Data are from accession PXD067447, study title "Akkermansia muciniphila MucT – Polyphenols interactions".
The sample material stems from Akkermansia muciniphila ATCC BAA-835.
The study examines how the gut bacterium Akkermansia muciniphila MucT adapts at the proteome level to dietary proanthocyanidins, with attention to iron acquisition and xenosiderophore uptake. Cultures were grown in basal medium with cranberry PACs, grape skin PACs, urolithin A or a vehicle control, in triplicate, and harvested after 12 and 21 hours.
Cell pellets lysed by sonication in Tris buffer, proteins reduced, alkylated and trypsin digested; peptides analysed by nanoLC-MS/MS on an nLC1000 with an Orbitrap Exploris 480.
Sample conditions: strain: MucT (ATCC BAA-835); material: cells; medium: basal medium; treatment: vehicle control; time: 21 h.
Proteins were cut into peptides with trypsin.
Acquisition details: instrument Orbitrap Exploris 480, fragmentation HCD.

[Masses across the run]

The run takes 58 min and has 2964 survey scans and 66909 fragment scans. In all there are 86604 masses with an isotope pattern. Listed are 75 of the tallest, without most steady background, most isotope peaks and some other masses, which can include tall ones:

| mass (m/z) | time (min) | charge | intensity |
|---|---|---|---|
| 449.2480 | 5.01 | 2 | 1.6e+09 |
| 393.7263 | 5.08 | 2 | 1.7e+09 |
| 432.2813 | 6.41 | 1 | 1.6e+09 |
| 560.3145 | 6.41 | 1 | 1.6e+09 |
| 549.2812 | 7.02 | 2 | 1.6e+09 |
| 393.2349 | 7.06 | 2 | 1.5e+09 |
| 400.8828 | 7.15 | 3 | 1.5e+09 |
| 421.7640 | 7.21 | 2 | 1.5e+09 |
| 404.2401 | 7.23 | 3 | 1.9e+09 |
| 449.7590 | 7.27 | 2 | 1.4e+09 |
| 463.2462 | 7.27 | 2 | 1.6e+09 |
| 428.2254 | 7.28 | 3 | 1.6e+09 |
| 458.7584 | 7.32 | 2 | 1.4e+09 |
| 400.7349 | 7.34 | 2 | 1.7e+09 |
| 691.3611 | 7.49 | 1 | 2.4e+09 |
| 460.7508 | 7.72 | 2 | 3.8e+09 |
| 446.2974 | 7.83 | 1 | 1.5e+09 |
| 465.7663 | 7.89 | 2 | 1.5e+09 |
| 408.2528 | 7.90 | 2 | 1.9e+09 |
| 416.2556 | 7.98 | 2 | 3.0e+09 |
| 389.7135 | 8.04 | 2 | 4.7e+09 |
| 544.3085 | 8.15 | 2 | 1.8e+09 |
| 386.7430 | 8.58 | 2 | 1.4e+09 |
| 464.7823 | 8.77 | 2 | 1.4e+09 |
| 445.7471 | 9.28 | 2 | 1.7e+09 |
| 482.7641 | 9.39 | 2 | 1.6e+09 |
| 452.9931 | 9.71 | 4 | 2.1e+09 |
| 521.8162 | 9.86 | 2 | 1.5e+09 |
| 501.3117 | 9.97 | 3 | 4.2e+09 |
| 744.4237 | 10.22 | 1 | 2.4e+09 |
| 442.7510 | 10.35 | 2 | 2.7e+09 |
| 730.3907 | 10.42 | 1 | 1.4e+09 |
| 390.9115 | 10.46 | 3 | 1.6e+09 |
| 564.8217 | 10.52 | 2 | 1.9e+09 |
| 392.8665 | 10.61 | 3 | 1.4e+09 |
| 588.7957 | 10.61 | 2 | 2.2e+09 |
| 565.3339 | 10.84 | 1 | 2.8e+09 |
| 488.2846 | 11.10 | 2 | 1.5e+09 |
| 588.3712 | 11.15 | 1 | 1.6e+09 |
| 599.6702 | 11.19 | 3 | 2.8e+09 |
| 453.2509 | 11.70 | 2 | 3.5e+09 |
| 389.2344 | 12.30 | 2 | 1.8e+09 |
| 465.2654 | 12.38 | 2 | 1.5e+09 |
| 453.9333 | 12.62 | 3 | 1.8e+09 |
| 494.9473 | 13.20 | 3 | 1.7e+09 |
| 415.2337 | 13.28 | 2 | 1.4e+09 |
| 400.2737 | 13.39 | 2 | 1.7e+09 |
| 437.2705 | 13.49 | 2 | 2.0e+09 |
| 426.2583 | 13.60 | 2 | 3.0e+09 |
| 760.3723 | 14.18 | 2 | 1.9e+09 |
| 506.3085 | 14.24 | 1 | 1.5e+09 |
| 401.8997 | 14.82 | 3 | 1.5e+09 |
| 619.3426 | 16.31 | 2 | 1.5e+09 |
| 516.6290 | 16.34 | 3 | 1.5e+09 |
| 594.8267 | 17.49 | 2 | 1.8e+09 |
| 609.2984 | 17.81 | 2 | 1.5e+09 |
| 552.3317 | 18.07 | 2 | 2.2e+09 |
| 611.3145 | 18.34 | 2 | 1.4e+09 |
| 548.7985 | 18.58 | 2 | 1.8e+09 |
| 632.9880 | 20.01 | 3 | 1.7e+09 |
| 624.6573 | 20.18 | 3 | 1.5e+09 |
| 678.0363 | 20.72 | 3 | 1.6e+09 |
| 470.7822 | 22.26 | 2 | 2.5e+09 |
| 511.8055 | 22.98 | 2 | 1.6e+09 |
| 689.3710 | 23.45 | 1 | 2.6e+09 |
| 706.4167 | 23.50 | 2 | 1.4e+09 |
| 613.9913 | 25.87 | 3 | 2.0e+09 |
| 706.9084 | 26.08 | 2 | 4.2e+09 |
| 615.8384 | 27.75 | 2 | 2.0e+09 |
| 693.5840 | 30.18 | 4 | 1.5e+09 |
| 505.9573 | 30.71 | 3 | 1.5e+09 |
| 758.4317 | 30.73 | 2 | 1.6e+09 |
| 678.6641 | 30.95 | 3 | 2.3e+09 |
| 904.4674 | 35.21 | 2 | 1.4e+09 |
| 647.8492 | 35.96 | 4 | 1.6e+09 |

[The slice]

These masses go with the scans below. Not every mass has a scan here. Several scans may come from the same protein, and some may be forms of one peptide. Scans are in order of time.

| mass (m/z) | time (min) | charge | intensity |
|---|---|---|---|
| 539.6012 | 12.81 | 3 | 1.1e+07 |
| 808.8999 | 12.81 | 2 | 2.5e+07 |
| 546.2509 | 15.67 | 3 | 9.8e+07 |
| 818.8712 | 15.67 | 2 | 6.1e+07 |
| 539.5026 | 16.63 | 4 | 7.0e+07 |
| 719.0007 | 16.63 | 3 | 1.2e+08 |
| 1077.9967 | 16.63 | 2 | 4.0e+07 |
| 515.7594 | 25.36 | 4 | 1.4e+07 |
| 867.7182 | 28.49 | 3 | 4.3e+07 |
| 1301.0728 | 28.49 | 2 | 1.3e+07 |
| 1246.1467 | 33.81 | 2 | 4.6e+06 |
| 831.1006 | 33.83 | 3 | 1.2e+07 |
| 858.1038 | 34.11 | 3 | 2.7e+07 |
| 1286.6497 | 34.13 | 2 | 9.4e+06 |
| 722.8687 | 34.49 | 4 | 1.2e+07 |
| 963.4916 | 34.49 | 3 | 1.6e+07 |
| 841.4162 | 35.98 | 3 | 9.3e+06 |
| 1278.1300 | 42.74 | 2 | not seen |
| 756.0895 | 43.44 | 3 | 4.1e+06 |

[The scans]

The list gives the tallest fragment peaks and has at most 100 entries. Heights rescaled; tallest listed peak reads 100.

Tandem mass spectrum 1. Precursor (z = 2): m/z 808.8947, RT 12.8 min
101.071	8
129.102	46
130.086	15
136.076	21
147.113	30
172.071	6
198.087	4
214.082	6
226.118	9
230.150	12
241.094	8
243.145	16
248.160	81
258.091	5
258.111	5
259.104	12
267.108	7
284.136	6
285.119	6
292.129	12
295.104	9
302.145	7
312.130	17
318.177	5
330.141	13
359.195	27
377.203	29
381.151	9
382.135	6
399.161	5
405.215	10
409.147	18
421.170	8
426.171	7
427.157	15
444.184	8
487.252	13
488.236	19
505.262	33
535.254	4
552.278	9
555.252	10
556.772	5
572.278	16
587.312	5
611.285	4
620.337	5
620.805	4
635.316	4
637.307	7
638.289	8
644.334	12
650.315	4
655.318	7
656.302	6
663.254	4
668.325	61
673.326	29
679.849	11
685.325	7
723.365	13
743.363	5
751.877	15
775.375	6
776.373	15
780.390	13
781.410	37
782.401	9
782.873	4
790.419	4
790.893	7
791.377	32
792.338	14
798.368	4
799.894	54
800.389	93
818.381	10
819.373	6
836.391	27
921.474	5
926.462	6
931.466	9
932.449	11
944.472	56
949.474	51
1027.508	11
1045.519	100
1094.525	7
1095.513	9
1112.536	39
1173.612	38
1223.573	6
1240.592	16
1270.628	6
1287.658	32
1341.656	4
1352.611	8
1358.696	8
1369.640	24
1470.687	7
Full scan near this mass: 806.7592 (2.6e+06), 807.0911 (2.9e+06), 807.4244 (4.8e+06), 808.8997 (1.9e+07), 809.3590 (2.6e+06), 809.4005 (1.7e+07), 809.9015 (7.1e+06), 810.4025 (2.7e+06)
Interpretation: GGGSANKTYLYQETK
Confidence: 0.90
Could also be: none
Source protein: Fumarate hydratase class I (Amuc_2144, B2UPS4)
Fragment assignments: 101.071 [imm(Q)], 129.102 [y1-H2O], 130.086 [y1-NH3], 136.076 [imm(Y)], 147.113 [y1], 172.071 [b3], 230.150 [y2-H2O], 241.094 [b4-H2O], 243.145 [int(NK)], 248.160 [y2], 259.104 [b4], 292.129 [int(YQ)], 302.145 [a5], 312.130 [b5-H2O], 330.141 [b5], 359.195 [y3-H2O], 377.203 [y3], 405.215 [int(LYQ)], 421.170 [int(YQE)], 426.171 [b6-H2O], 427.157 [b6-NH3], 444.184 [b6], 487.252 [y4-H2O], 488.236 [y4-NH3], 505.262 [y4], 555.252 [b7-NH3], 556.772 [b11^2], 572.278 [b7], 587.312 [y9^2], 620.805 [b12^2], 644.334 [y10^2], 650.315 [y5-H2O], 655.318 [b8-H2O], 656.302 [b8-NH3], 668.325 [y5], 673.326 [b8], 679.849 [y11^2], 685.325 [b13^2], 723.365 [y12^2], 743.363 [y13-NH3^2], 751.877 [y13^2], 780.390 [y14^2], 781.410 [y6], 799.894 [precursor-H2O^2], 800.389 [precursor-NH3^2], 818.381 [b9-H2O], 836.391 [b9], 921.474 [a10], 926.462 [y7-H2O], 931.466 [b10-H2O], 932.449 [b10-NH3], 944.472 [y7], 949.474 [b10], 1027.508 [y8-H2O], 1045.519 [y8], 1094.525 [b11-H2O], 1095.513 [b11-NH3], 1112.536 [b11], 1173.612 [y9], 1223.573 [b12-NH3], 1240.592 [b12], 1270.628 [y10-NH3], 1287.658 [y10], 1352.611 [b13-NH3], 1358.696 [y11], 1369.640 [b13], 1470.687 [b14]

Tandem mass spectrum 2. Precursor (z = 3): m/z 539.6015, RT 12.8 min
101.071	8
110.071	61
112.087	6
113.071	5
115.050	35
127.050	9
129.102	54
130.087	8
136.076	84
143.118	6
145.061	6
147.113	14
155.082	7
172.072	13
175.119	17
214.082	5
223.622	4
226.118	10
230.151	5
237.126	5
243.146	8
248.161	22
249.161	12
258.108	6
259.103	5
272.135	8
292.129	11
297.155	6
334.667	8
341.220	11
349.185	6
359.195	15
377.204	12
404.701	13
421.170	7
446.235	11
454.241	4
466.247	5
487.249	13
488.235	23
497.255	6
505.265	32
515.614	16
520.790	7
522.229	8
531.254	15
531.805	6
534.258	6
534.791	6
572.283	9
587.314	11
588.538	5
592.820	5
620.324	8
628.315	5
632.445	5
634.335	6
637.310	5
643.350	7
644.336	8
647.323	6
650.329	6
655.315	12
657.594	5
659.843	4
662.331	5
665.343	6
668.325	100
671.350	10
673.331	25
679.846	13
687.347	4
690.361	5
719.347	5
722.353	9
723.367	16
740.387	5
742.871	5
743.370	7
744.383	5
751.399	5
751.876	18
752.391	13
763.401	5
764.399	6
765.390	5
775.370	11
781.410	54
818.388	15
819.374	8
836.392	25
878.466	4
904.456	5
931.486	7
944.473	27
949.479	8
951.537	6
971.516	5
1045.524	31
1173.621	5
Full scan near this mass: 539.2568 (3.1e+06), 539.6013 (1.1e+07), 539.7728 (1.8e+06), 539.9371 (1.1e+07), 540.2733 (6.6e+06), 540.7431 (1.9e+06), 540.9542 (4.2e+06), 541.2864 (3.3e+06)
Same neutral mass as scan 1, in a different charge state and at about the same time. Recurring here: scan 1's y7, y8, y9, y9^2, y10^2, y11^2, y12^2 and y13^2.
Interpretation: GGGSANKTYLYQETK
Confidence: 0.99
Could also be: none
Source protein: Fumarate hydratase class I (Amuc_2144, B2UPS4)
Fragment assignments: 101.071 [imm(Q)], 115.050 [b2], 127.050 [int(GS-H2O)], 129.102 [y1-H2O], 130.087 [y1-NH3], 136.076 [imm(Y)], 145.061 [int(GS)], 147.113 [y1], 172.072 [b3], 230.151 [y2-H2O], 243.146 [int(NK)], 248.161 [y2], 258.108 [int(QE)], 259.103 [b4], 292.129 [int(YQ)], 334.667 [y5^2], 359.195 [y3-H2O], 377.204 [y3], 421.170 [int(YQE)], 487.249 [y4-H2O], 488.235 [y4-NH3], 505.265 [y4], 534.258 [int(LYQE)], 572.283 [b7], 587.314 [y9^2], 644.336 [y10^2], 655.315 [b8-H2O], 668.325 [y5], 673.331 [b8], 679.846 [y11^2], 723.367 [y12^2], 742.871 [y13-H2O^2], 743.370 [y13-NH3^2], 751.876 [y13^2], 763.401 [y6-H2O], 781.410 [y6], 818.388 [b9-H2O], 819.374 [b9-NH3], 836.392 [b9], 944.473 [y7], 949.479 [b10], 1045.524 [y8], 1173.621 [y9]

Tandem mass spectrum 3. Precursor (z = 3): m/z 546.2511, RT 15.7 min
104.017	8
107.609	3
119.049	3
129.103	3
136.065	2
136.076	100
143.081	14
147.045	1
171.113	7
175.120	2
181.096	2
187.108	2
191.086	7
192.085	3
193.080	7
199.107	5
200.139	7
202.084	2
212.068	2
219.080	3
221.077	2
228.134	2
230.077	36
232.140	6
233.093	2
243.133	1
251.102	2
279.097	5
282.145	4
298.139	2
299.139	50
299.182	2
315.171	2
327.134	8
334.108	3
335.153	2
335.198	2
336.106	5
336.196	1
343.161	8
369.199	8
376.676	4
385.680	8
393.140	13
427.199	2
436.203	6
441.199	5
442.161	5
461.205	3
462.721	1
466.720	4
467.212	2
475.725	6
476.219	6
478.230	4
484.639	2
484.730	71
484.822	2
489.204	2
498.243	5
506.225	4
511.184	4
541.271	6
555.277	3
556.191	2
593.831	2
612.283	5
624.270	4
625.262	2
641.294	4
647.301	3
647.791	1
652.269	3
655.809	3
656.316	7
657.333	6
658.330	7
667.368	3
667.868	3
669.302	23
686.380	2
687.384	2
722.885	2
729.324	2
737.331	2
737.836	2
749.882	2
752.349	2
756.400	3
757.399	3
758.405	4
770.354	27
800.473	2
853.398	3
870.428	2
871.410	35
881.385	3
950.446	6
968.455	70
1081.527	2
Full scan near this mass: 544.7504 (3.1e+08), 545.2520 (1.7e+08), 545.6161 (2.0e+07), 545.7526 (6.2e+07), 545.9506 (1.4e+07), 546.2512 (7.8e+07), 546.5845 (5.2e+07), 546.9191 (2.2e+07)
Interpretation: YYDNLPTTGNEHGR
Confidence: 0.99
Could also be: none
Source protein: Fumarate hydratase class I (Amuc_2144, B2UPS4)
Fragment assignments: 136.076 [imm(Y)], 171.113 [int(PT-CO)], 175.120 [y1], 181.096 [int(PT-H2O)], 199.107 [int(PT)], 200.139 [int(NL-CO)], 202.084 [int(DN-CO)], 228.134 [int(NL)], 230.077 [int(DN)], 232.140 [y2], 251.102 [int(YD-CO)], 279.097 [int(YD)], 299.139 [a2], 327.134 [b2], 335.153 [y6^2], 343.161 [int(DNL)], 369.199 [y3], 376.676 [y7-H2O^2], 385.680 [y7^2], 393.140 [int(YDN)], 427.199 [y8-H2O^2], 436.203 [y8^2], 442.161 [b3], 475.725 [y9-H2O^2], 476.219 [y9-NH3^2], 484.730 [y9^2], 498.243 [y4], 506.225 [int(YDNL)], 541.271 [y10^2], 612.283 [y5], 647.301 [y12-NH3^2], 652.269 [b5-NH3], 655.809 [y12^2], 669.302 [y6], 737.331 [y13^2], 737.836 [y13^2 13C], 752.349 [y7-H2O], 770.354 [y7], 853.398 [y8-H2O], 871.410 [y8], 950.446 [y9-H2O], 1081.527 [y10]

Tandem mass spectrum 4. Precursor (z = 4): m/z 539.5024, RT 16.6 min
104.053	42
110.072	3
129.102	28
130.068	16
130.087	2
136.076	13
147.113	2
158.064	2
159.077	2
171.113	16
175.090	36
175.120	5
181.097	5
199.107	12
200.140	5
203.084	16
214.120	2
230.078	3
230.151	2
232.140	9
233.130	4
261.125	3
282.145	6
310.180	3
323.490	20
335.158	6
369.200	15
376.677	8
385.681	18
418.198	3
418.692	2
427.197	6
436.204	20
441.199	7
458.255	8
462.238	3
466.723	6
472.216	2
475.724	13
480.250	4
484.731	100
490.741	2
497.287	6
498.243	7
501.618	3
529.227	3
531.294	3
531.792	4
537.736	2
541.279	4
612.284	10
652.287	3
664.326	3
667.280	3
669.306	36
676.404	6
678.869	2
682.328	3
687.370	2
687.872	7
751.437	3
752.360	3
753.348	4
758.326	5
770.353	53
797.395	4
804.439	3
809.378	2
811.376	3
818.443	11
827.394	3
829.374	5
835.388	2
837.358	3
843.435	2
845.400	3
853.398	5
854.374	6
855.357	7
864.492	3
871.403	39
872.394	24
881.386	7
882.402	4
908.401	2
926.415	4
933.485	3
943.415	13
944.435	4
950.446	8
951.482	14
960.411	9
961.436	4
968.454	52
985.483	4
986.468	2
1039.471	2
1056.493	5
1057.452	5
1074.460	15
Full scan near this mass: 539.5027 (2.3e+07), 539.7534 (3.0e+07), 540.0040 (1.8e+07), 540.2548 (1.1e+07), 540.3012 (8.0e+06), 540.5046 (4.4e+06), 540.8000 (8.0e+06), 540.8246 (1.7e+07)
Relative to scan 3, the neutral mass is about 518.25 Da heavier. The peaks in common include that scan's y6, y6^2, y7, y7^2, y8, y8^2, y9^2 and y10^2. Shifted by that mass: scan 3's b3 to 960.411 (b8 here).
Interpretation: MASTKYYDNLPTTGNEHGR
Confidence: 0.99
Could also be: none
Source protein: Fumarate hydratase class I (Amuc_2144, B2UPS4)
Fragment assignments: 104.053 [imm(M)], 110.072 [imm(H)], 136.076 [imm(Y)], 159.077 [int(AS)], 171.113 [int(PT-CO)], 175.090 [a2], 175.120 [y1], 181.097 [int(PT-H2O)], 199.107 [int(PT)], 203.084 [b2], 230.078 [int(DN)], 230.151 [int(TK)], 232.140 [y2], 323.490 [y9^3], 335.158 [y6^2], 369.200 [y3], 376.677 [y7-H2O^2], 385.681 [y7^2], 427.197 [y8-H2O^2], 436.204 [y8^2], 475.724 [y9-H2O^2], 484.731 [y9^2], 498.243 [y4], 537.736 [b9^2], 541.279 [y10^2], 612.284 [y5], 652.287 [y6-NH3], 669.306 [y6], 682.328 [b6], 770.353 [y7], 829.374 [b15^2], 853.398 [y8-H2O], 854.374 [y8-NH3], 871.403 [y8], 950.446 [y9-H2O], 960.411 [b8], 968.454 [y9], 1074.460 [b9]

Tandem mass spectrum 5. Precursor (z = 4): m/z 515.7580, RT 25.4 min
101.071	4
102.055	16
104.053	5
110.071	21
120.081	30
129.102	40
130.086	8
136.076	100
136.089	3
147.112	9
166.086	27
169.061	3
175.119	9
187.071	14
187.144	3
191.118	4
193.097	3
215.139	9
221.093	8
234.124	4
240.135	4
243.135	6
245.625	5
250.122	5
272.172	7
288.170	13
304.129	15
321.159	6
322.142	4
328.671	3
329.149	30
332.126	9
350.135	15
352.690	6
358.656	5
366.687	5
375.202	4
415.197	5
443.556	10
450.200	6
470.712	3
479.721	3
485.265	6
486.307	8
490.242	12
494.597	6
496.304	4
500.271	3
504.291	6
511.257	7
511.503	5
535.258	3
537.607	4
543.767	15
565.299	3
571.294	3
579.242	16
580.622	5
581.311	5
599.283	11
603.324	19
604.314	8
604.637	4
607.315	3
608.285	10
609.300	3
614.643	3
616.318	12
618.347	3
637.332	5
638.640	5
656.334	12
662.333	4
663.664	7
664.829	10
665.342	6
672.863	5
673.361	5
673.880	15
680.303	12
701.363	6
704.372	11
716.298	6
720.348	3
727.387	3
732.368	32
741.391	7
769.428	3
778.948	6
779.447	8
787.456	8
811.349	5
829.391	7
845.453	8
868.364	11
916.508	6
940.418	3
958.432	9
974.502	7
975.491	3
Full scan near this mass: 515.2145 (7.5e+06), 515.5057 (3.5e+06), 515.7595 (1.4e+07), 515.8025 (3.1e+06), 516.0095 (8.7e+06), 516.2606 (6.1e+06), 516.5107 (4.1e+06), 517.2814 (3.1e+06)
Interpretation: AFRDLELEKELHEEACK
Confidence: 0.99
Could also be: none
Source protein: Fumarate hydratase class I (Amuc_2144, B2UPS4)
Fragment assignments: 102.055 [imm(E)], 110.071 [imm(H)], 120.081 [imm(F)], 129.102 [y1-H2O], 130.086 [y1-NH3], 147.112 [y1], 191.118 [a2], 215.139 [int(LE-CO)], 243.135 [int(LE)], 245.625 [b4^2], 250.122 [y2], 304.129 [y3-NH3], 321.159 [y3], 358.656 [y6^2], 366.687 [b6^2], 415.197 [y7^2], 443.556 [y11^3], 450.200 [y4], 470.712 [y8-H2O^2], 479.721 [y8^2], 485.265 [int(LELE)], 490.242 [b4], 494.597 [b12^3], 500.271 [int(ELEK)], 511.257 [precursor-H2O^4], 511.503 [precursor-NH3^4], 535.258 [y9-NH3^2], 537.607 [b13^3], 543.767 [y9^2], 579.242 [y5], 580.622 [b14^3], 599.283 [y10-H2O^2], 603.324 [b5], 607.315 [b10-H2O^2], 608.285 [y10^2], 614.643 [y15^3], 616.318 [b10^2], 638.640 [b16^3], 663.664 [y16^3], 664.829 [y11^2], 672.863 [b11^2], 673.361 [b11^2 13C], 704.372 [a6], 716.298 [y6], 720.348 [y12-H2O^2], 732.368 [b6], 741.391 [b12^2], 829.391 [y7], 845.453 [b7], 940.418 [y8-H2O], 958.432 [y8], 974.502 [b8]

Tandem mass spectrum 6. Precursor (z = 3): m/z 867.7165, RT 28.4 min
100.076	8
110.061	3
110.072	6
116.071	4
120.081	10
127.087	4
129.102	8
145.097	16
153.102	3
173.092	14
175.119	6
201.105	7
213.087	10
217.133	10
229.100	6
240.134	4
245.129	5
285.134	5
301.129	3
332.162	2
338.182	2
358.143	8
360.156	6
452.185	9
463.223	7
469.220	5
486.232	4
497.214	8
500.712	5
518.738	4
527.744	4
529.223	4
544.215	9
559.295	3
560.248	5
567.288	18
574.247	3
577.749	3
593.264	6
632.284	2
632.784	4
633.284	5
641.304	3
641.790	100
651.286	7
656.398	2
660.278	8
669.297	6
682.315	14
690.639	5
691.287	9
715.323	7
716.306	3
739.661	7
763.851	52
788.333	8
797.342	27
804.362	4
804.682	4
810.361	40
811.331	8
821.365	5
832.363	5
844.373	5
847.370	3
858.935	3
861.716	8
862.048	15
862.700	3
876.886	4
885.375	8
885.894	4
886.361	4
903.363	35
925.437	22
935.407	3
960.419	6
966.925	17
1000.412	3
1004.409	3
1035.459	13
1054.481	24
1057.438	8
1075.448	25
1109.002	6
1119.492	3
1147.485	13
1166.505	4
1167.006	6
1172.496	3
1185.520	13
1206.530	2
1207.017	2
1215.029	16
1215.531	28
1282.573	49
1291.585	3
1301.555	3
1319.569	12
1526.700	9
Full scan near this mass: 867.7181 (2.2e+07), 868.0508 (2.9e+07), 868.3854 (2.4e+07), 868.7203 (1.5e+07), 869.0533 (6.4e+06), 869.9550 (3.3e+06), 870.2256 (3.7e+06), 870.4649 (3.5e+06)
Interpretation: ATPDFHYQDPFPMEKDDTQYR
Confidence: 0.99
Could also be: none
Source protein: Fumarate hydratase class I (Amuc_2144, B2UPS4)
Fragment assignments: 110.072 [imm(H)], 120.081 [imm(F)], 145.097 [a2], 173.092 [b2], 175.119 [y1], 201.105 [int(PM-CO)], 213.087 [int(PD)], 217.133 [int(PF-CO)], 229.100 [int(PM)], 245.129 [int(PF)], 285.134 [int(FH)], 301.129 [int(HY)], 338.182 [y2], 358.143 [int(PME)], 360.156 [int(PDF)], 463.223 [y7^2], 497.214 [int(PDFH)], 518.738 [y8-H2O^2], 527.744 [y8^2], 529.223 [b9-H2O^2], 544.215 [int(HYQD)], 567.288 [y4], 577.749 [b10-H2O^2], 593.264 [y9^2], 632.784 [y10-H2O^2], 633.284 [y10-H2O^2 13C], 641.304 [a6], 641.790 [y10^2], 651.286 [b6-H2O], 660.278 [int(PDFHY)], 669.297 [b6], 682.315 [y5], 715.323 [y11^2], 763.851 [y12^2], 788.333 [int(PDFHYQ)], 797.342 [y6], 804.362 [a7], 821.365 [y13^2], 832.363 [b7], 861.716 [precursor-H2O^3], 862.048 [precursor-NH3^3], 876.886 [y14-NH3^2], 925.437 [y7], 960.419 [b8], 966.925 [y15^2], 1035.459 [y16^2], 1054.481 [y8], 1057.438 [b9-H2O], 1075.448 [b9], 1166.505 [y18^2], 1167.006 [y18^2 13C], 1172.496 [b10], 1185.520 [y9], 1215.029 [y19^2], 1215.531 [y19^2 13C], 1282.573 [y10], 1301.555 [b11-H2O], 1319.569 [b11], 1526.700 [y12]

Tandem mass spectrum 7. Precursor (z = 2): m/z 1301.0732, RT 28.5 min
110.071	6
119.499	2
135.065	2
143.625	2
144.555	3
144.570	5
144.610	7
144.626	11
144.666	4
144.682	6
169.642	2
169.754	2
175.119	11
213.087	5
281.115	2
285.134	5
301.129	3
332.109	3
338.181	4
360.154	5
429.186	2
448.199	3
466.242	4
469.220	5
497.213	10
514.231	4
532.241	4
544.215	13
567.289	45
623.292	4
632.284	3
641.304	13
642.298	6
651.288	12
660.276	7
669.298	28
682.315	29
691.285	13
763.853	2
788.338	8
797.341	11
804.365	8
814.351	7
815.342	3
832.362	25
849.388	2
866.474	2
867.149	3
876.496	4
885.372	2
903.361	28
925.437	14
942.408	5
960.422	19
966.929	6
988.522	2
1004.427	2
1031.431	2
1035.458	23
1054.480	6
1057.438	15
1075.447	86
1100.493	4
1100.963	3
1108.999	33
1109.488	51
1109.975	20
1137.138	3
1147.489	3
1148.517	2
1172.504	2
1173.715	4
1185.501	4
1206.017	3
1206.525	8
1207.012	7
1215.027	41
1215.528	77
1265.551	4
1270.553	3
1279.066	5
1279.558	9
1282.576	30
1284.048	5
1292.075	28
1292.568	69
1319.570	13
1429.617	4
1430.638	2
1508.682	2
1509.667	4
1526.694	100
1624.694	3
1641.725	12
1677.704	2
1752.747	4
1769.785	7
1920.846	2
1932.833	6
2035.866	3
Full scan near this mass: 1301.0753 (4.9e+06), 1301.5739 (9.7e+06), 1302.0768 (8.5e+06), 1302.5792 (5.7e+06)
Same neutral mass as scan 6, at another charge and at about the same time. Shared peaks include that scan's y7, y8, y10, y12, y12^2, y15^2, y16^2 and y19^2.
Interpretation: ATPDFHYQDPFPMEKDDTQYR
Confidence: 0.99
Could also be: none
Source protein: Fumarate hydratase class I (Amuc_2144, B2UPS4)
Fragment assignments: 110.071 [imm(H)], 175.119 [y1], 213.087 [int(PD)], 285.134 [int(FH)], 301.129 [int(HY)], 332.109 [int(DDT)], 338.181 [y2], 360.154 [int(PDF)], 429.186 [int(HYQ)], 448.199 [int(FHY)], 466.242 [y3], 497.213 [int(PDFH)], 514.231 [b5-H2O], 532.241 [b5], 544.215 [int(HYQD)], 567.289 [y4], 641.304 [a6], 651.288 [b6-H2O], 660.276 [int(PDFHY)], 669.298 [b6], 682.315 [y5], 763.853 [y12^2], 788.338 [int(PDFHYQ)], 797.341 [y6], 804.365 [a7], 814.351 [b7-H2O], 832.362 [b7], 925.437 [y7], 942.408 [b8-H2O], 960.422 [b8], 966.929 [y15^2], 1035.458 [y16^2], 1054.480 [y8], 1057.438 [b9-H2O], 1075.447 [b9], 1108.999 [y17^2], 1172.504 [b10], 1206.017 [y19-H2O^2], 1206.525 [y19-NH3^2], 1215.027 [y19^2], 1215.528 [y19^2 13C], 1265.551 [y20^2], 1282.576 [y10], 1292.075 [precursor-H2O^2], 1292.568 [precursor-NH3^2], 1319.570 [b11], 1508.682 [y12-H2O], 1509.667 [y12-NH3], 1526.694 [y12], 1624.694 [y13-NH3], 1641.725 [y13], 1752.747 [y14-NH3], 1769.785 [y14], 1932.833 [y15]

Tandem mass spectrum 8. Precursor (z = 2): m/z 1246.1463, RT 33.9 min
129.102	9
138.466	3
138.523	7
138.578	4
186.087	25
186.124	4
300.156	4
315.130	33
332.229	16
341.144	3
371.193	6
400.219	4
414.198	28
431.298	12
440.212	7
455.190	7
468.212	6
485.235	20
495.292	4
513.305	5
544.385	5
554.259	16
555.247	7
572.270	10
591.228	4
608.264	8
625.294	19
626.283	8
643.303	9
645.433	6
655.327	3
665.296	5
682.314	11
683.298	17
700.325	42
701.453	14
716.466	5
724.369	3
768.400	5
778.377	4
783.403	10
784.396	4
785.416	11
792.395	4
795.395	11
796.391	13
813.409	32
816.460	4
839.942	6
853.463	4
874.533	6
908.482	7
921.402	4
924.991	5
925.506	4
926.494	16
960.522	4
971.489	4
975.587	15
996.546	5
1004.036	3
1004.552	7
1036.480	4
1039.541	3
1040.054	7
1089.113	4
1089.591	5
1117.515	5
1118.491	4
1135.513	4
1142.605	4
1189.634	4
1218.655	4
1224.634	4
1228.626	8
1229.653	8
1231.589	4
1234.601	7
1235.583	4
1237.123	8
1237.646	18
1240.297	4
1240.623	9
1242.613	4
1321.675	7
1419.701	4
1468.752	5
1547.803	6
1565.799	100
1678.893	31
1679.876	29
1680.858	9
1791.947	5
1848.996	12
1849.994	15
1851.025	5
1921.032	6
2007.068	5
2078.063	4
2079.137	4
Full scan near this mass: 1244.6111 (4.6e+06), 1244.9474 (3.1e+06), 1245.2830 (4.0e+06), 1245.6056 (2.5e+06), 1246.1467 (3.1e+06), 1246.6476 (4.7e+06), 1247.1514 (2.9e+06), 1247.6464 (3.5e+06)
Interpretation: NAEVASAGILPFCQDTGTATIVGKK
Confidence: 0.99
Could also be: none
Source protein: Fumarate hydratase class I (Amuc_2144, B2UPS4)
Fragment assignments: 129.102 [y1-H2O], 186.087 [b2], 186.124 [int(GK)], 300.156 [int(AEV)], 315.130 [b3], 332.229 [y3], 371.193 [int(AEVA)], 414.198 [b4], 431.298 [y4], 468.212 [b5-NH3], 485.235 [b5], 544.385 [y5], 554.259 [b6-H2O], 555.247 [b6-NH3], 572.270 [b6], 625.294 [b7-H2O], 626.283 [b7-NH3], 643.303 [b7], 645.433 [y6], 682.314 [b8-H2O], 683.298 [b8-NH3], 700.325 [b8], 716.466 [y7], 783.403 [y15^2], 785.416 [a9], 795.395 [b9-H2O], 796.391 [b9-NH3], 813.409 [b9], 839.942 [y16^2], 874.533 [y9], 908.482 [b10-H2O], 924.991 [y18^2], 926.494 [b10], 960.522 [y19^2], 975.587 [y10], 1004.036 [y20^2], 1039.541 [y21^2], 1218.655 [y12], 1237.123 [precursor-H2O^2], 1237.646 [precursor-NH3^2], 1321.675 [y13], 1468.752 [y14], 1547.803 [y15-H2O], 1565.799 [y15], 1678.893 [y16], 1791.947 [y17], 1848.996 [y18], 1849.994 [y18 13C], 2007.068 [y20], 2078.063 [y21]

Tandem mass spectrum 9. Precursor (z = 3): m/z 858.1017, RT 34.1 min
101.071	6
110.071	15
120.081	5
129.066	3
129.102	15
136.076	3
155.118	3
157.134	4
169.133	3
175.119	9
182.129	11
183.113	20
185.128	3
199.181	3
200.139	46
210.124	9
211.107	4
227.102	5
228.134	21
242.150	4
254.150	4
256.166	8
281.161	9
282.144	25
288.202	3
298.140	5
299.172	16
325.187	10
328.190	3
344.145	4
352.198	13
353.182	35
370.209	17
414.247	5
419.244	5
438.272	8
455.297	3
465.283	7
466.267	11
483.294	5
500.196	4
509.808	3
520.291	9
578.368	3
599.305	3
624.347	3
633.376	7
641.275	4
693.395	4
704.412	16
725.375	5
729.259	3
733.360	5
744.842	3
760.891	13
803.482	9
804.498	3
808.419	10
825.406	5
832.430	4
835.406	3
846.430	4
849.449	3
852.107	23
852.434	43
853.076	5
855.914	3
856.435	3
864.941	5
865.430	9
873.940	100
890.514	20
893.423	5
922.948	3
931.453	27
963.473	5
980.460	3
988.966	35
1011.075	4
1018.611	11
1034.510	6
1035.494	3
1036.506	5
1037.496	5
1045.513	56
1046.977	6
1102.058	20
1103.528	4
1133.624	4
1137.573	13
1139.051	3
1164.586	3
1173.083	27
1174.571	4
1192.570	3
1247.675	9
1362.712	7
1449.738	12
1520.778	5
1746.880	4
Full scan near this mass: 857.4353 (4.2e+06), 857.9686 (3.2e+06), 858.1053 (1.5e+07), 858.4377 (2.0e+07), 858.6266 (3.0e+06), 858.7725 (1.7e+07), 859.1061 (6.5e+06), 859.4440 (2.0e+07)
Interpretation: QVAAILDDPEASDNDKSVALTMLR
Confidence: 0.99
Could also be: none
Source protein: Fumarate hydratase class I (Amuc_2144, B2UPS4)
Fragment assignments: 101.071 [a1], 157.134 [int(AI-CO)], 175.119 [y1], 185.128 [int(AI)], 200.139 [a2], 210.124 [y3^2], 211.107 [b2-NH3], 227.102 [int(PE)], 228.134 [b2], 242.150 [int(VAA)], 256.166 [int(AAI)], 281.161 [b3-H2O], 282.144 [b3-NH3], 288.202 [y2], 298.140 [int(PEA)], 299.172 [b3], 344.145 [int(LDD)], 352.198 [b4-H2O], 353.182 [b4-NH3], 370.209 [b4], 419.244 [y3], 455.297 [a5], 465.283 [b5-H2O], 466.267 [b5-NH3], 483.294 [b5], 500.196 [int(PEASD)], 509.808 [y9^2], 520.291 [y4], 578.368 [b6-H2O], 624.347 [y11^2], 633.376 [y5], 693.395 [b7-H2O], 704.412 [y6], 725.375 [y13^2], 760.891 [y14^2], 803.482 [y7], 808.419 [b8-H2O], 825.406 [y15^2], 852.107 [precursor-H2O^3], 852.434 [precursor-NH3^3], 864.941 [y16-H2O^2], 865.430 [y16-NH3^2], 873.940 [y16^2], 890.514 [y8], 922.948 [y17-NH3^2], 931.453 [y17^2], 980.460 [y18-NH3^2], 988.966 [y18^2], 1018.611 [y9], 1034.510 [b10-H2O], 1035.494 [b10-NH3], 1036.506 [y19-H2O^2], 1045.513 [y19^2], 1102.058 [y20^2], 1137.573 [y21^2], 1173.083 [y22^2], 1247.675 [y11], 1362.712 [y12], 1449.738 [y13], 1520.778 [y14], 1746.880 [y16]

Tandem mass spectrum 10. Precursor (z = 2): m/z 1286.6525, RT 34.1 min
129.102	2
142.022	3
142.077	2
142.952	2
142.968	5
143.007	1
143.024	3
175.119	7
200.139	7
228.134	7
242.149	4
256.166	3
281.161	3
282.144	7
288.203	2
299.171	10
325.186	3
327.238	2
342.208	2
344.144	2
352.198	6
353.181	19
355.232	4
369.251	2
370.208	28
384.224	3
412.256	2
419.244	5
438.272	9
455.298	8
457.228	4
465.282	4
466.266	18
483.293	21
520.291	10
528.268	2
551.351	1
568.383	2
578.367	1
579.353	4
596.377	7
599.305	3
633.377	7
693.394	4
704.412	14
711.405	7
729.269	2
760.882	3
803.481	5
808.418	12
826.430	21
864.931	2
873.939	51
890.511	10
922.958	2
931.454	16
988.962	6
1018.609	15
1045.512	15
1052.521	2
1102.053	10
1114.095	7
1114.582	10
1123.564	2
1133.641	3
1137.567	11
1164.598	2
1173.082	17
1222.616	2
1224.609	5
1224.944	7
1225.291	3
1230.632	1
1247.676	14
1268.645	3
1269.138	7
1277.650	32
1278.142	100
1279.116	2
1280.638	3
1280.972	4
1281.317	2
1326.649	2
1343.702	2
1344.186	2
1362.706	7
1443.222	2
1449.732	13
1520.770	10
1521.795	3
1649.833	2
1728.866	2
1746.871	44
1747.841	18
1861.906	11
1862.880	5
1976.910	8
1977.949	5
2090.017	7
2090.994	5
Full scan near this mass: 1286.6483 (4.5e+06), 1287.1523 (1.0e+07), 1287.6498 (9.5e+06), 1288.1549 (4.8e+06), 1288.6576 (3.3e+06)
The same neutral mass as scan 9, in a different charge state and at about the same time. Recurring here: scan 9's y16, y16^2, y17^2, y18^2, y19^2, y20^2, y21^2 and y22^2.
Interpretation: QVAAILDDPEASDNDKSVALTMLR
Confidence: 0.99
Could also be: none
Source protein: Fumarate hydratase class I (Amuc_2144, B2UPS4)
Fragment assignments: 175.119 [y1], 200.139 [a2], 228.134 [b2], 242.149 [int(VAA)], 256.166 [int(AAI)], 281.161 [b3-H2O], 282.144 [b3-NH3], 288.203 [y2], 299.171 [b3], 344.144 [int(LDD)], 352.198 [b4-H2O], 353.181 [b4-NH3], 355.232 [int(VAAI)], 369.251 [int(AAIL)], 370.208 [b4], 419.244 [y3], 455.298 [a5], 457.228 [int(ILDD)], 465.282 [b5-H2O], 466.266 [b5-NH3], 483.293 [b5], 520.291 [y4], 568.383 [a6], 578.367 [b6-H2O], 579.353 [b6-NH3], 596.377 [b6], 633.377 [y5], 693.394 [b7-H2O], 704.412 [y6], 711.405 [b7], 760.882 [y14^2], 803.481 [y7], 808.418 [b8-H2O], 826.430 [b8], 864.931 [y16-H2O^2], 873.939 [y16^2], 890.511 [y8], 931.454 [y17^2], 988.962 [y18^2], 1018.609 [y9], 1045.512 [y19^2], 1052.521 [b10], 1102.053 [y20^2], 1123.564 [b11], 1133.641 [y10], 1137.567 [y21^2], 1173.082 [y22^2], 1222.616 [y23^2], 1247.676 [y11], 1277.650 [precursor-H2O^2], 1278.142 [precursor-NH3^2], 1362.706 [y12], 1449.732 [y13], 1520.770 [y14], 1649.833 [y15], 1728.866 [y16-H2O], 1746.871 [y16], 1861.906 [y17], 1976.910 [y18], 2090.017 [y19]

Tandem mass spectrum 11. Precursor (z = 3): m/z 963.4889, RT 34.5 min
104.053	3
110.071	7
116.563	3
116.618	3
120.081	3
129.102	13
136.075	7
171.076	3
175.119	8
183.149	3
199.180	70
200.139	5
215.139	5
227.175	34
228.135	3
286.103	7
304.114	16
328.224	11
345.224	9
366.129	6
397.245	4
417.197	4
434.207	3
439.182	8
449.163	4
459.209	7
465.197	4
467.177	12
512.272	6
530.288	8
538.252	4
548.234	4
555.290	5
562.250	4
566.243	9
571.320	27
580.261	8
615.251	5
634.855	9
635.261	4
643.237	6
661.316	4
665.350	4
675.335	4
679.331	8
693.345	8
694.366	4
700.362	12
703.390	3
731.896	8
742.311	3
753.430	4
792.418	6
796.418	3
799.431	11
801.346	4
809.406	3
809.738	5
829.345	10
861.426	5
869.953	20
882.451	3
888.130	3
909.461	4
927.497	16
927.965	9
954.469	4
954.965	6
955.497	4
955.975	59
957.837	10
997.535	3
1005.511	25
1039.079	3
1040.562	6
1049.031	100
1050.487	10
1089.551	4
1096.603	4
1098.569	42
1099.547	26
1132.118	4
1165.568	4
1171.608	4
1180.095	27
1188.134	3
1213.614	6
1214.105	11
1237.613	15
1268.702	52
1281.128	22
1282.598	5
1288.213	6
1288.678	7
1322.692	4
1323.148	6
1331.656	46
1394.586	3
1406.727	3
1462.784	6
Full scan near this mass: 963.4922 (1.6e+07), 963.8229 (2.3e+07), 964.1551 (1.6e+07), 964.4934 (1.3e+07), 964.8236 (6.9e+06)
Interpretation: LITSDYVSVGDFEGHPMLKVEPEGLR
Confidence: 0.99
Could also be: none
Source protein: Fumarate hydratase class I (Amuc_2144, B2UPS4)
Fragment assignments: 104.053 [imm(M)], 110.071 [imm(H)], 120.081 [imm(F)], 136.075 [imm(Y)], 175.119 [y1], 199.180 [a2], 215.139 [int(IT)], 227.175 [b2], 286.103 [int(TSD-H2O)], 304.114 [int(TSD)], 328.224 [b3], 345.224 [y3], 366.129 [int(SDY)], 397.245 [b4-H2O], 417.197 [int(ITSD)], 465.197 [int(SDYV)], 467.177 [int(TSDY)], 512.272 [b5-H2O], 530.288 [b5], 571.320 [y5], 634.855 [y11^2], 665.350 [a6], 675.335 [b6-H2O], 693.345 [b6], 700.362 [y6], 703.390 [y12^2], 731.896 [y13^2], 792.418 [b7], 796.418 [y14^2], 799.431 [y7], 861.426 [b8-H2O], 869.953 [y15^2], 955.975 [y17^2], 1005.511 [y18^2], 1049.031 [y19^2], 1089.551 [y20-H2O^2], 1098.569 [y20^2], 1180.095 [y21^2], 1237.613 [y22^2], 1268.702 [y11], 1281.128 [y23^2], 1323.148 [y24-NH3^2], 1331.656 [y24^2], 1462.784 [y13]

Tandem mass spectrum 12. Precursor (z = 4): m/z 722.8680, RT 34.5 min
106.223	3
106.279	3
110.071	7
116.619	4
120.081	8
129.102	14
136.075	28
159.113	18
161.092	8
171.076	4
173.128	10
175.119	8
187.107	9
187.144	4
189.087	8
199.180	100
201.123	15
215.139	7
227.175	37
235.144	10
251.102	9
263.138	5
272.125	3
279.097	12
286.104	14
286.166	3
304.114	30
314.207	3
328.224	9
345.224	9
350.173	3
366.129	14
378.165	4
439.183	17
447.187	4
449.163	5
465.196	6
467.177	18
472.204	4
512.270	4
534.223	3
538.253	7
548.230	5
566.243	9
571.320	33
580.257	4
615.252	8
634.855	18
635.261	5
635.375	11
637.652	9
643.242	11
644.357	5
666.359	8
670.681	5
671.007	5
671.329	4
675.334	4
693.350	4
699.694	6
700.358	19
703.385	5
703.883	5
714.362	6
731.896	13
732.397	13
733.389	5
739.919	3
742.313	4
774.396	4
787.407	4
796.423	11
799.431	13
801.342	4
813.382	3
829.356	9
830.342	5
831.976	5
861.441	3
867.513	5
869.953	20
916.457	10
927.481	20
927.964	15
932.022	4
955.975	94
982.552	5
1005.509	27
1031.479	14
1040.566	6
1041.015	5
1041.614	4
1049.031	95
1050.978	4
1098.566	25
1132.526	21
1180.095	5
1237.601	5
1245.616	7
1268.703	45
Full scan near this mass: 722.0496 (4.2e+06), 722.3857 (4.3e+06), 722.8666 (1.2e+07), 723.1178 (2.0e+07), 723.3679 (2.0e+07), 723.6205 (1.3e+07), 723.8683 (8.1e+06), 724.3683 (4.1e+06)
Same neutral mass as scan 11, at another charge and at about the same time. Recurring here: scan 11's y14^2, y15^2, y17^2, y18^2, y19^2, y20^2, y21^2 and y22^2.
Interpretation: LITSDYVSVGDFEGHPMLKVEPEGLR
Confidence: 0.99
Could also be: none
Source protein: Fumarate hydratase class I (Amuc_2144, B2UPS4)
Fragment assignments: 110.071 [imm(H)], 120.081 [imm(F)], 136.075 [imm(Y)], 159.113 [int(VS-CO)], 161.092 [int(TS-CO)], 171.076 [int(TS-H2O)], 175.119 [y1], 187.107 [int(VS)], 187.144 [int(IT-CO)], 189.087 [int(TS)], 199.180 [a2], 215.139 [int(IT)], 227.175 [b2], 235.144 [int(YV-CO)], 251.102 [int(DY-CO)], 263.138 [int(YV)], 272.125 [int(VGD)], 279.097 [int(DY)], 286.104 [int(TSD-H2O)], 286.166 [y5^2], 304.114 [int(TSD)], 328.224 [b3], 345.224 [y3], 350.173 [int(YVS)], 366.129 [int(SDY)], 378.165 [int(DYV)], 465.196 [int(SDYV)], 467.177 [int(TSDY)], 512.270 [b5-H2O], 571.320 [y5], 634.855 [y11^2], 637.652 [y17^3], 670.681 [y18^3], 675.334 [b6-H2O], 693.350 [b6], 699.694 [y19^3], 700.358 [y6], 703.385 [y12^2], 703.883 [y12^2 13C], 731.896 [y13^2], 732.397 [y13^2 13C], 774.396 [b7-H2O], 787.407 [y14-H2O^2], 796.423 [y14^2], 799.431 [y7], 861.441 [b8-H2O], 869.953 [y15^2], 955.975 [y17^2], 1005.509 [y18^2], 1049.031 [y19^2], 1098.566 [y20^2], 1180.095 [y21^2], 1237.601 [y22^2], 1268.703 [y11]

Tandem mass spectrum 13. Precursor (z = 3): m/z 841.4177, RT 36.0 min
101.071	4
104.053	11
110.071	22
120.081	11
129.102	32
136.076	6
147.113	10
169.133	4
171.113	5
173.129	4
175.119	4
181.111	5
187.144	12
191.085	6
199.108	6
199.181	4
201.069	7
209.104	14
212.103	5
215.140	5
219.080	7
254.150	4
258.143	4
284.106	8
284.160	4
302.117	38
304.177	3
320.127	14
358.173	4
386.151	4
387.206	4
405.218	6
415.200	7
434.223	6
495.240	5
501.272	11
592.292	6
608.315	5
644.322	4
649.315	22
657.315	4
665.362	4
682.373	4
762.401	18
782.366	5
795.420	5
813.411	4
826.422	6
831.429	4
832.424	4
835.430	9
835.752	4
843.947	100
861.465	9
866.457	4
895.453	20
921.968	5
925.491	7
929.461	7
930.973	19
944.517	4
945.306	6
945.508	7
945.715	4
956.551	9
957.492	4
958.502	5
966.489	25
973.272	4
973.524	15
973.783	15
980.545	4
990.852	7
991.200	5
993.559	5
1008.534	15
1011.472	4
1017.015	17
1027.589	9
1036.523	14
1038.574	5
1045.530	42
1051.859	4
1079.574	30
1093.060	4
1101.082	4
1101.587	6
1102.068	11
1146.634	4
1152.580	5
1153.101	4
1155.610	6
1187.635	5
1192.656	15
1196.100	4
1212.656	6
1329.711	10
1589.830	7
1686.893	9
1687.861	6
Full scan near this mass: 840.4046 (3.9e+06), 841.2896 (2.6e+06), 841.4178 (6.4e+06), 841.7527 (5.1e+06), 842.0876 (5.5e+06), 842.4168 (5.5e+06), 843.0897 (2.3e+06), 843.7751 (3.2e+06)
Interpretation: MSTLGTAACPPYHIAFVIGGTSAEK
Confidence: 0.99
Could also be: none
Source protein: Fumarate hydratase class I (Amuc_2144, B2UPS4)
Fragment assignments: 104.053 [imm(M)], 110.071 [imm(H)], 120.081 [imm(F)], 129.102 [y1-H2O], 136.076 [imm(Y)], 147.113 [y1], 171.113 [int(LG)], 187.144 [int(TL-CO)], 191.085 [a2], 201.069 [b2-H2O], 209.104 [y4-NH3^2], 215.140 [int(TL)], 219.080 [b2], 258.143 [y2-H2O], 302.117 [b3-H2O], 320.127 [b3], 358.173 [int(PPY)], 415.200 [b4-H2O], 434.223 [y4], 592.292 [y6], 608.315 [int(PPYHI)], 649.315 [y7], 665.362 [y13^2], 762.401 [y8], 795.420 [y15^2], 835.752 [precursor-NH3^3], 843.947 [y16^2], 861.465 [y9], 895.453 [y17^2], 921.968 [y18-H2O^2], 930.973 [y18^2], 957.492 [y19-H2O^2], 966.489 [y19^2], 1008.534 [y10], 1017.015 [y20^2], 1036.523 [y21-H2O^2], 1045.530 [y21^2], 1079.574 [y11], 1093.060 [y22-H2O^2], 1102.068 [y22^2], 1152.580 [y23^2], 1192.656 [y12], 1196.100 [y24^2], 1329.711 [y13], 1589.830 [y15], 1686.893 [y16]

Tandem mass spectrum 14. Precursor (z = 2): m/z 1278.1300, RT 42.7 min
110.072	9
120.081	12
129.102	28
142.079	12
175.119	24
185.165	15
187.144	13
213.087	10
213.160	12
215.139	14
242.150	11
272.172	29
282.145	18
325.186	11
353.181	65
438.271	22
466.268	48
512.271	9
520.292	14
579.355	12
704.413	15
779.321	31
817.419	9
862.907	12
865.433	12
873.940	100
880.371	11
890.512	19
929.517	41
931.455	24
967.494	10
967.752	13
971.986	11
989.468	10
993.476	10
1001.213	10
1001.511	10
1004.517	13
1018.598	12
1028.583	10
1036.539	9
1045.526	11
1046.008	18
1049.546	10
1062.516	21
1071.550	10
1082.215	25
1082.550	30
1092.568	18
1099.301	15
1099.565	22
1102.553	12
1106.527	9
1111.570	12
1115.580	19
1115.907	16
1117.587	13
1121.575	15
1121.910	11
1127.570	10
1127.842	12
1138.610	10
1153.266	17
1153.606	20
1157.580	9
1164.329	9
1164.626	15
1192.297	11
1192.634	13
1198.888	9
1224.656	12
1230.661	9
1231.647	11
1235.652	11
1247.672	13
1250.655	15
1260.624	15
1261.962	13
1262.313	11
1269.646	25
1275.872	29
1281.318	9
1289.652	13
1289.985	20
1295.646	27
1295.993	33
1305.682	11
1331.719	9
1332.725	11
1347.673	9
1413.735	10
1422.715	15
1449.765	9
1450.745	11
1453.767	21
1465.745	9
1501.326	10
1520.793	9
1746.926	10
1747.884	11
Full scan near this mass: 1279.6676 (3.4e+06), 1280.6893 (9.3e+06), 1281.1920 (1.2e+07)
Compared with scan 9, the neutral mass is about 17.04 Da lighter. Recurring here: that scan's y8, y9, y11, y13, y14, y16^2, y17^2 and y19^2. Moved by the same mass: scan 9's b4 to 353.181, b5 to 466.268.
Interpretation: [-17.0265]-QVAAILDDPEASDNDKSVALTMLR
Confidence: 0.90
Could also be: none
Source protein: Fumarate hydratase class I (Amuc_2144, B2UPS4)
Fragment assignments: 175.119 [y1], 242.150 [int(VAA)], 282.145 [b3], 325.186 [a4], 353.181 [b4], 438.271 [a5], 466.268 [b5], 520.292 [y4], 579.355 [b6], 704.413 [y6], 865.433 [y16-NH3^2], 873.940 [y16^2], 890.512 [y8], 931.455 [y17^2], 1018.598 [y9], 1045.526 [y19^2], 1106.527 [b11], 1230.661 [y11-NH3], 1247.672 [y11], 1269.646 [precursor-NH3^2], 1449.765 [y13], 1520.793 [y14]

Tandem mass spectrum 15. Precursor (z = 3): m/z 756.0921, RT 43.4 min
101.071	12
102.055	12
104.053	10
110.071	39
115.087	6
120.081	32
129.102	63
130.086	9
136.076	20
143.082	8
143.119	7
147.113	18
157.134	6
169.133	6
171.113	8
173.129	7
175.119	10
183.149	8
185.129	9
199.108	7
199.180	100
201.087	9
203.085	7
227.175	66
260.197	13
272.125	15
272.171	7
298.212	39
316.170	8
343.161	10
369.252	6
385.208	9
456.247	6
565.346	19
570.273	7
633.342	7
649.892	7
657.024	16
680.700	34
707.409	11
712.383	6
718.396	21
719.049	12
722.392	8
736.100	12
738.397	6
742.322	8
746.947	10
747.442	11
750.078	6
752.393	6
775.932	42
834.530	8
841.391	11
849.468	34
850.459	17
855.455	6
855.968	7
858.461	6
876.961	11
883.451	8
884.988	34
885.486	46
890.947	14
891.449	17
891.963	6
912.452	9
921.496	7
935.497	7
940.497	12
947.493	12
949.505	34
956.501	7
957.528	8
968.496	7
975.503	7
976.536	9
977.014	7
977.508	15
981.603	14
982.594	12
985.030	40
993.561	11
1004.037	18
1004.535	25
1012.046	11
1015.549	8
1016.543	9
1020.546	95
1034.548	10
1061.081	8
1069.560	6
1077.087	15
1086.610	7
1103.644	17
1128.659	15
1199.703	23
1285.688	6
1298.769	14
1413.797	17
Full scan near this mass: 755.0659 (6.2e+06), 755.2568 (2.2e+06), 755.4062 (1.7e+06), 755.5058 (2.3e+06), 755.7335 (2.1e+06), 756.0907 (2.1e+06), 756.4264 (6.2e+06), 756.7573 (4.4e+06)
Interpretation: LLAAEAFHDVAFFLRPAHLK
Confidence: 0.99
Could also be: none
Source protein: Fumarate hydratase class I (Amuc_2144, B2UPS4)
Fragment assignments: 102.055 [imm(E)], 110.071 [imm(H)], 115.087 [int(AA-CO)], 120.081 [imm(F)], 129.102 [y1-H2O], 130.086 [y1-NH3], 143.082 [int(AA)], 143.119 [int(VA-CO)], 147.113 [y1], 157.134 [int(LA-CO)], 171.113 [int(VA)], 185.129 [int(LA)], 199.180 [a2], 201.087 [int(AE)], 227.175 [b2], 260.197 [y2], 272.125 [int(AAE)], 298.212 [b3], 343.161 [int(AAEA)], 369.252 [b4], 385.208 [int(LAAE)], 565.346 [y5], 649.892 [y11^2], 657.024 [y17^3], 680.700 [y18^3], 707.409 [y12^2], 718.396 [y19^3], 750.078 [precursor-H2O^3], 775.932 [y13^2], 834.530 [y7], 849.468 [y14^2], 884.988 [y15^2], 885.486 [y15^2 13C], 935.497 [b17^2], 940.497 [y16-H2O^2], 949.505 [y16^2], 968.496 [b9], 981.603 [y8], 985.030 [y17^2], 1004.037 [b18^2], 1004.535 [b18^2 13C], 1012.046 [y18-NH3^2], 1020.546 [y18^2], 1077.087 [y19^2], 1128.659 [y9], 1199.703 [y10], 1298.769 [y11], 1413.797 [y12]

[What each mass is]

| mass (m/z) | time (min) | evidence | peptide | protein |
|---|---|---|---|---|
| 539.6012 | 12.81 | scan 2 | GGGSANKTYLYQETK | Fumarate hydratase class I (B2UPS4) |
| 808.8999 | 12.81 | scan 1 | GGGSANKTYLYQETK | Fumarate hydratase class I (B2UPS4) |
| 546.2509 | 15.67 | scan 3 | YYDNLPTTGNEHGR | Fumarate hydratase class I (B2UPS4) |
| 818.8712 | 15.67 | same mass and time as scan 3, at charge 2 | YYDNLPTTGNEHGR | Fumarate hydratase class I (B2UPS4) |
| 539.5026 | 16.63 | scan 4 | MASTKYYDNLPTTGNEHGR | Fumarate hydratase class I (B2UPS4) |
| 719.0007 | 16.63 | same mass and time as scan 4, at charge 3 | MASTKYYDNLPTTGNEHGR | Fumarate hydratase class I (B2UPS4) |
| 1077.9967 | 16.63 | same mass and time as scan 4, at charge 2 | MASTKYYDNLPTTGNEHGR | Fumarate hydratase class I (B2UPS4) |
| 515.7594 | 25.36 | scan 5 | AFRDLELEKELHEEACK | Fumarate hydratase class I (B2UPS4) |
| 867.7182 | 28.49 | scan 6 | ATPDFHYQDPFPMEKDDTQYR | Fumarate hydratase class I (B2UPS4) |
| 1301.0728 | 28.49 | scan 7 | ATPDFHYQDPFPMEKDDTQYR | Fumarate hydratase class I (B2UPS4) |
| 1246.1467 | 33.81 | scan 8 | NAEVASAGILPFCQDTGTATIVGKK | Fumarate hydratase class I (B2UPS4) |
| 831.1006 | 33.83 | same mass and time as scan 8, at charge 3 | NAEVASAGILPFCQDTGTATIVGKK | Fumarate hydratase class I (B2UPS4) |
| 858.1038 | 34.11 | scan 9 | QVAAILDDPEASDNDKSVALTMLR | Fumarate hydratase class I (B2UPS4) |
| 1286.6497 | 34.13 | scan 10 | QVAAILDDPEASDNDKSVALTMLR | Fumarate hydratase class I (B2UPS4) |
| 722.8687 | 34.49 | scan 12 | LITSDYVSVGDFEGHPMLKVEPEGLR | Fumarate hydratase class I (B2UPS4) |
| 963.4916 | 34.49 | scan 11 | LITSDYVSVGDFEGHPMLKVEPEGLR | Fumarate hydratase class I (B2UPS4) |
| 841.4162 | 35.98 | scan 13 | MSTLGTAACPPYHIAFVIGGTSAEK | Fumarate hydratase class I (B2UPS4) |
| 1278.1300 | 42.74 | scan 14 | [-17.0265]-QVAAILDDPEASDNDKSVALTMLR | Fumarate hydratase class I (B2UPS4) |
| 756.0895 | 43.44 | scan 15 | LLAAEAFHDVAFFLRPAHLK | Fumarate hydratase class I (B2UPS4) |

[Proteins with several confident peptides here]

- Scans 1, 2, 3, 4, 5, 6, 7, 8, 9, 10, 11, 12, 13, 14 and 15: 10 peptides of Fumarate hydratase class I (Amuc_2144, B2UPS4). These scans cover residues 2-117, 186-200, 216-240 and 247-282 of its 548 residues.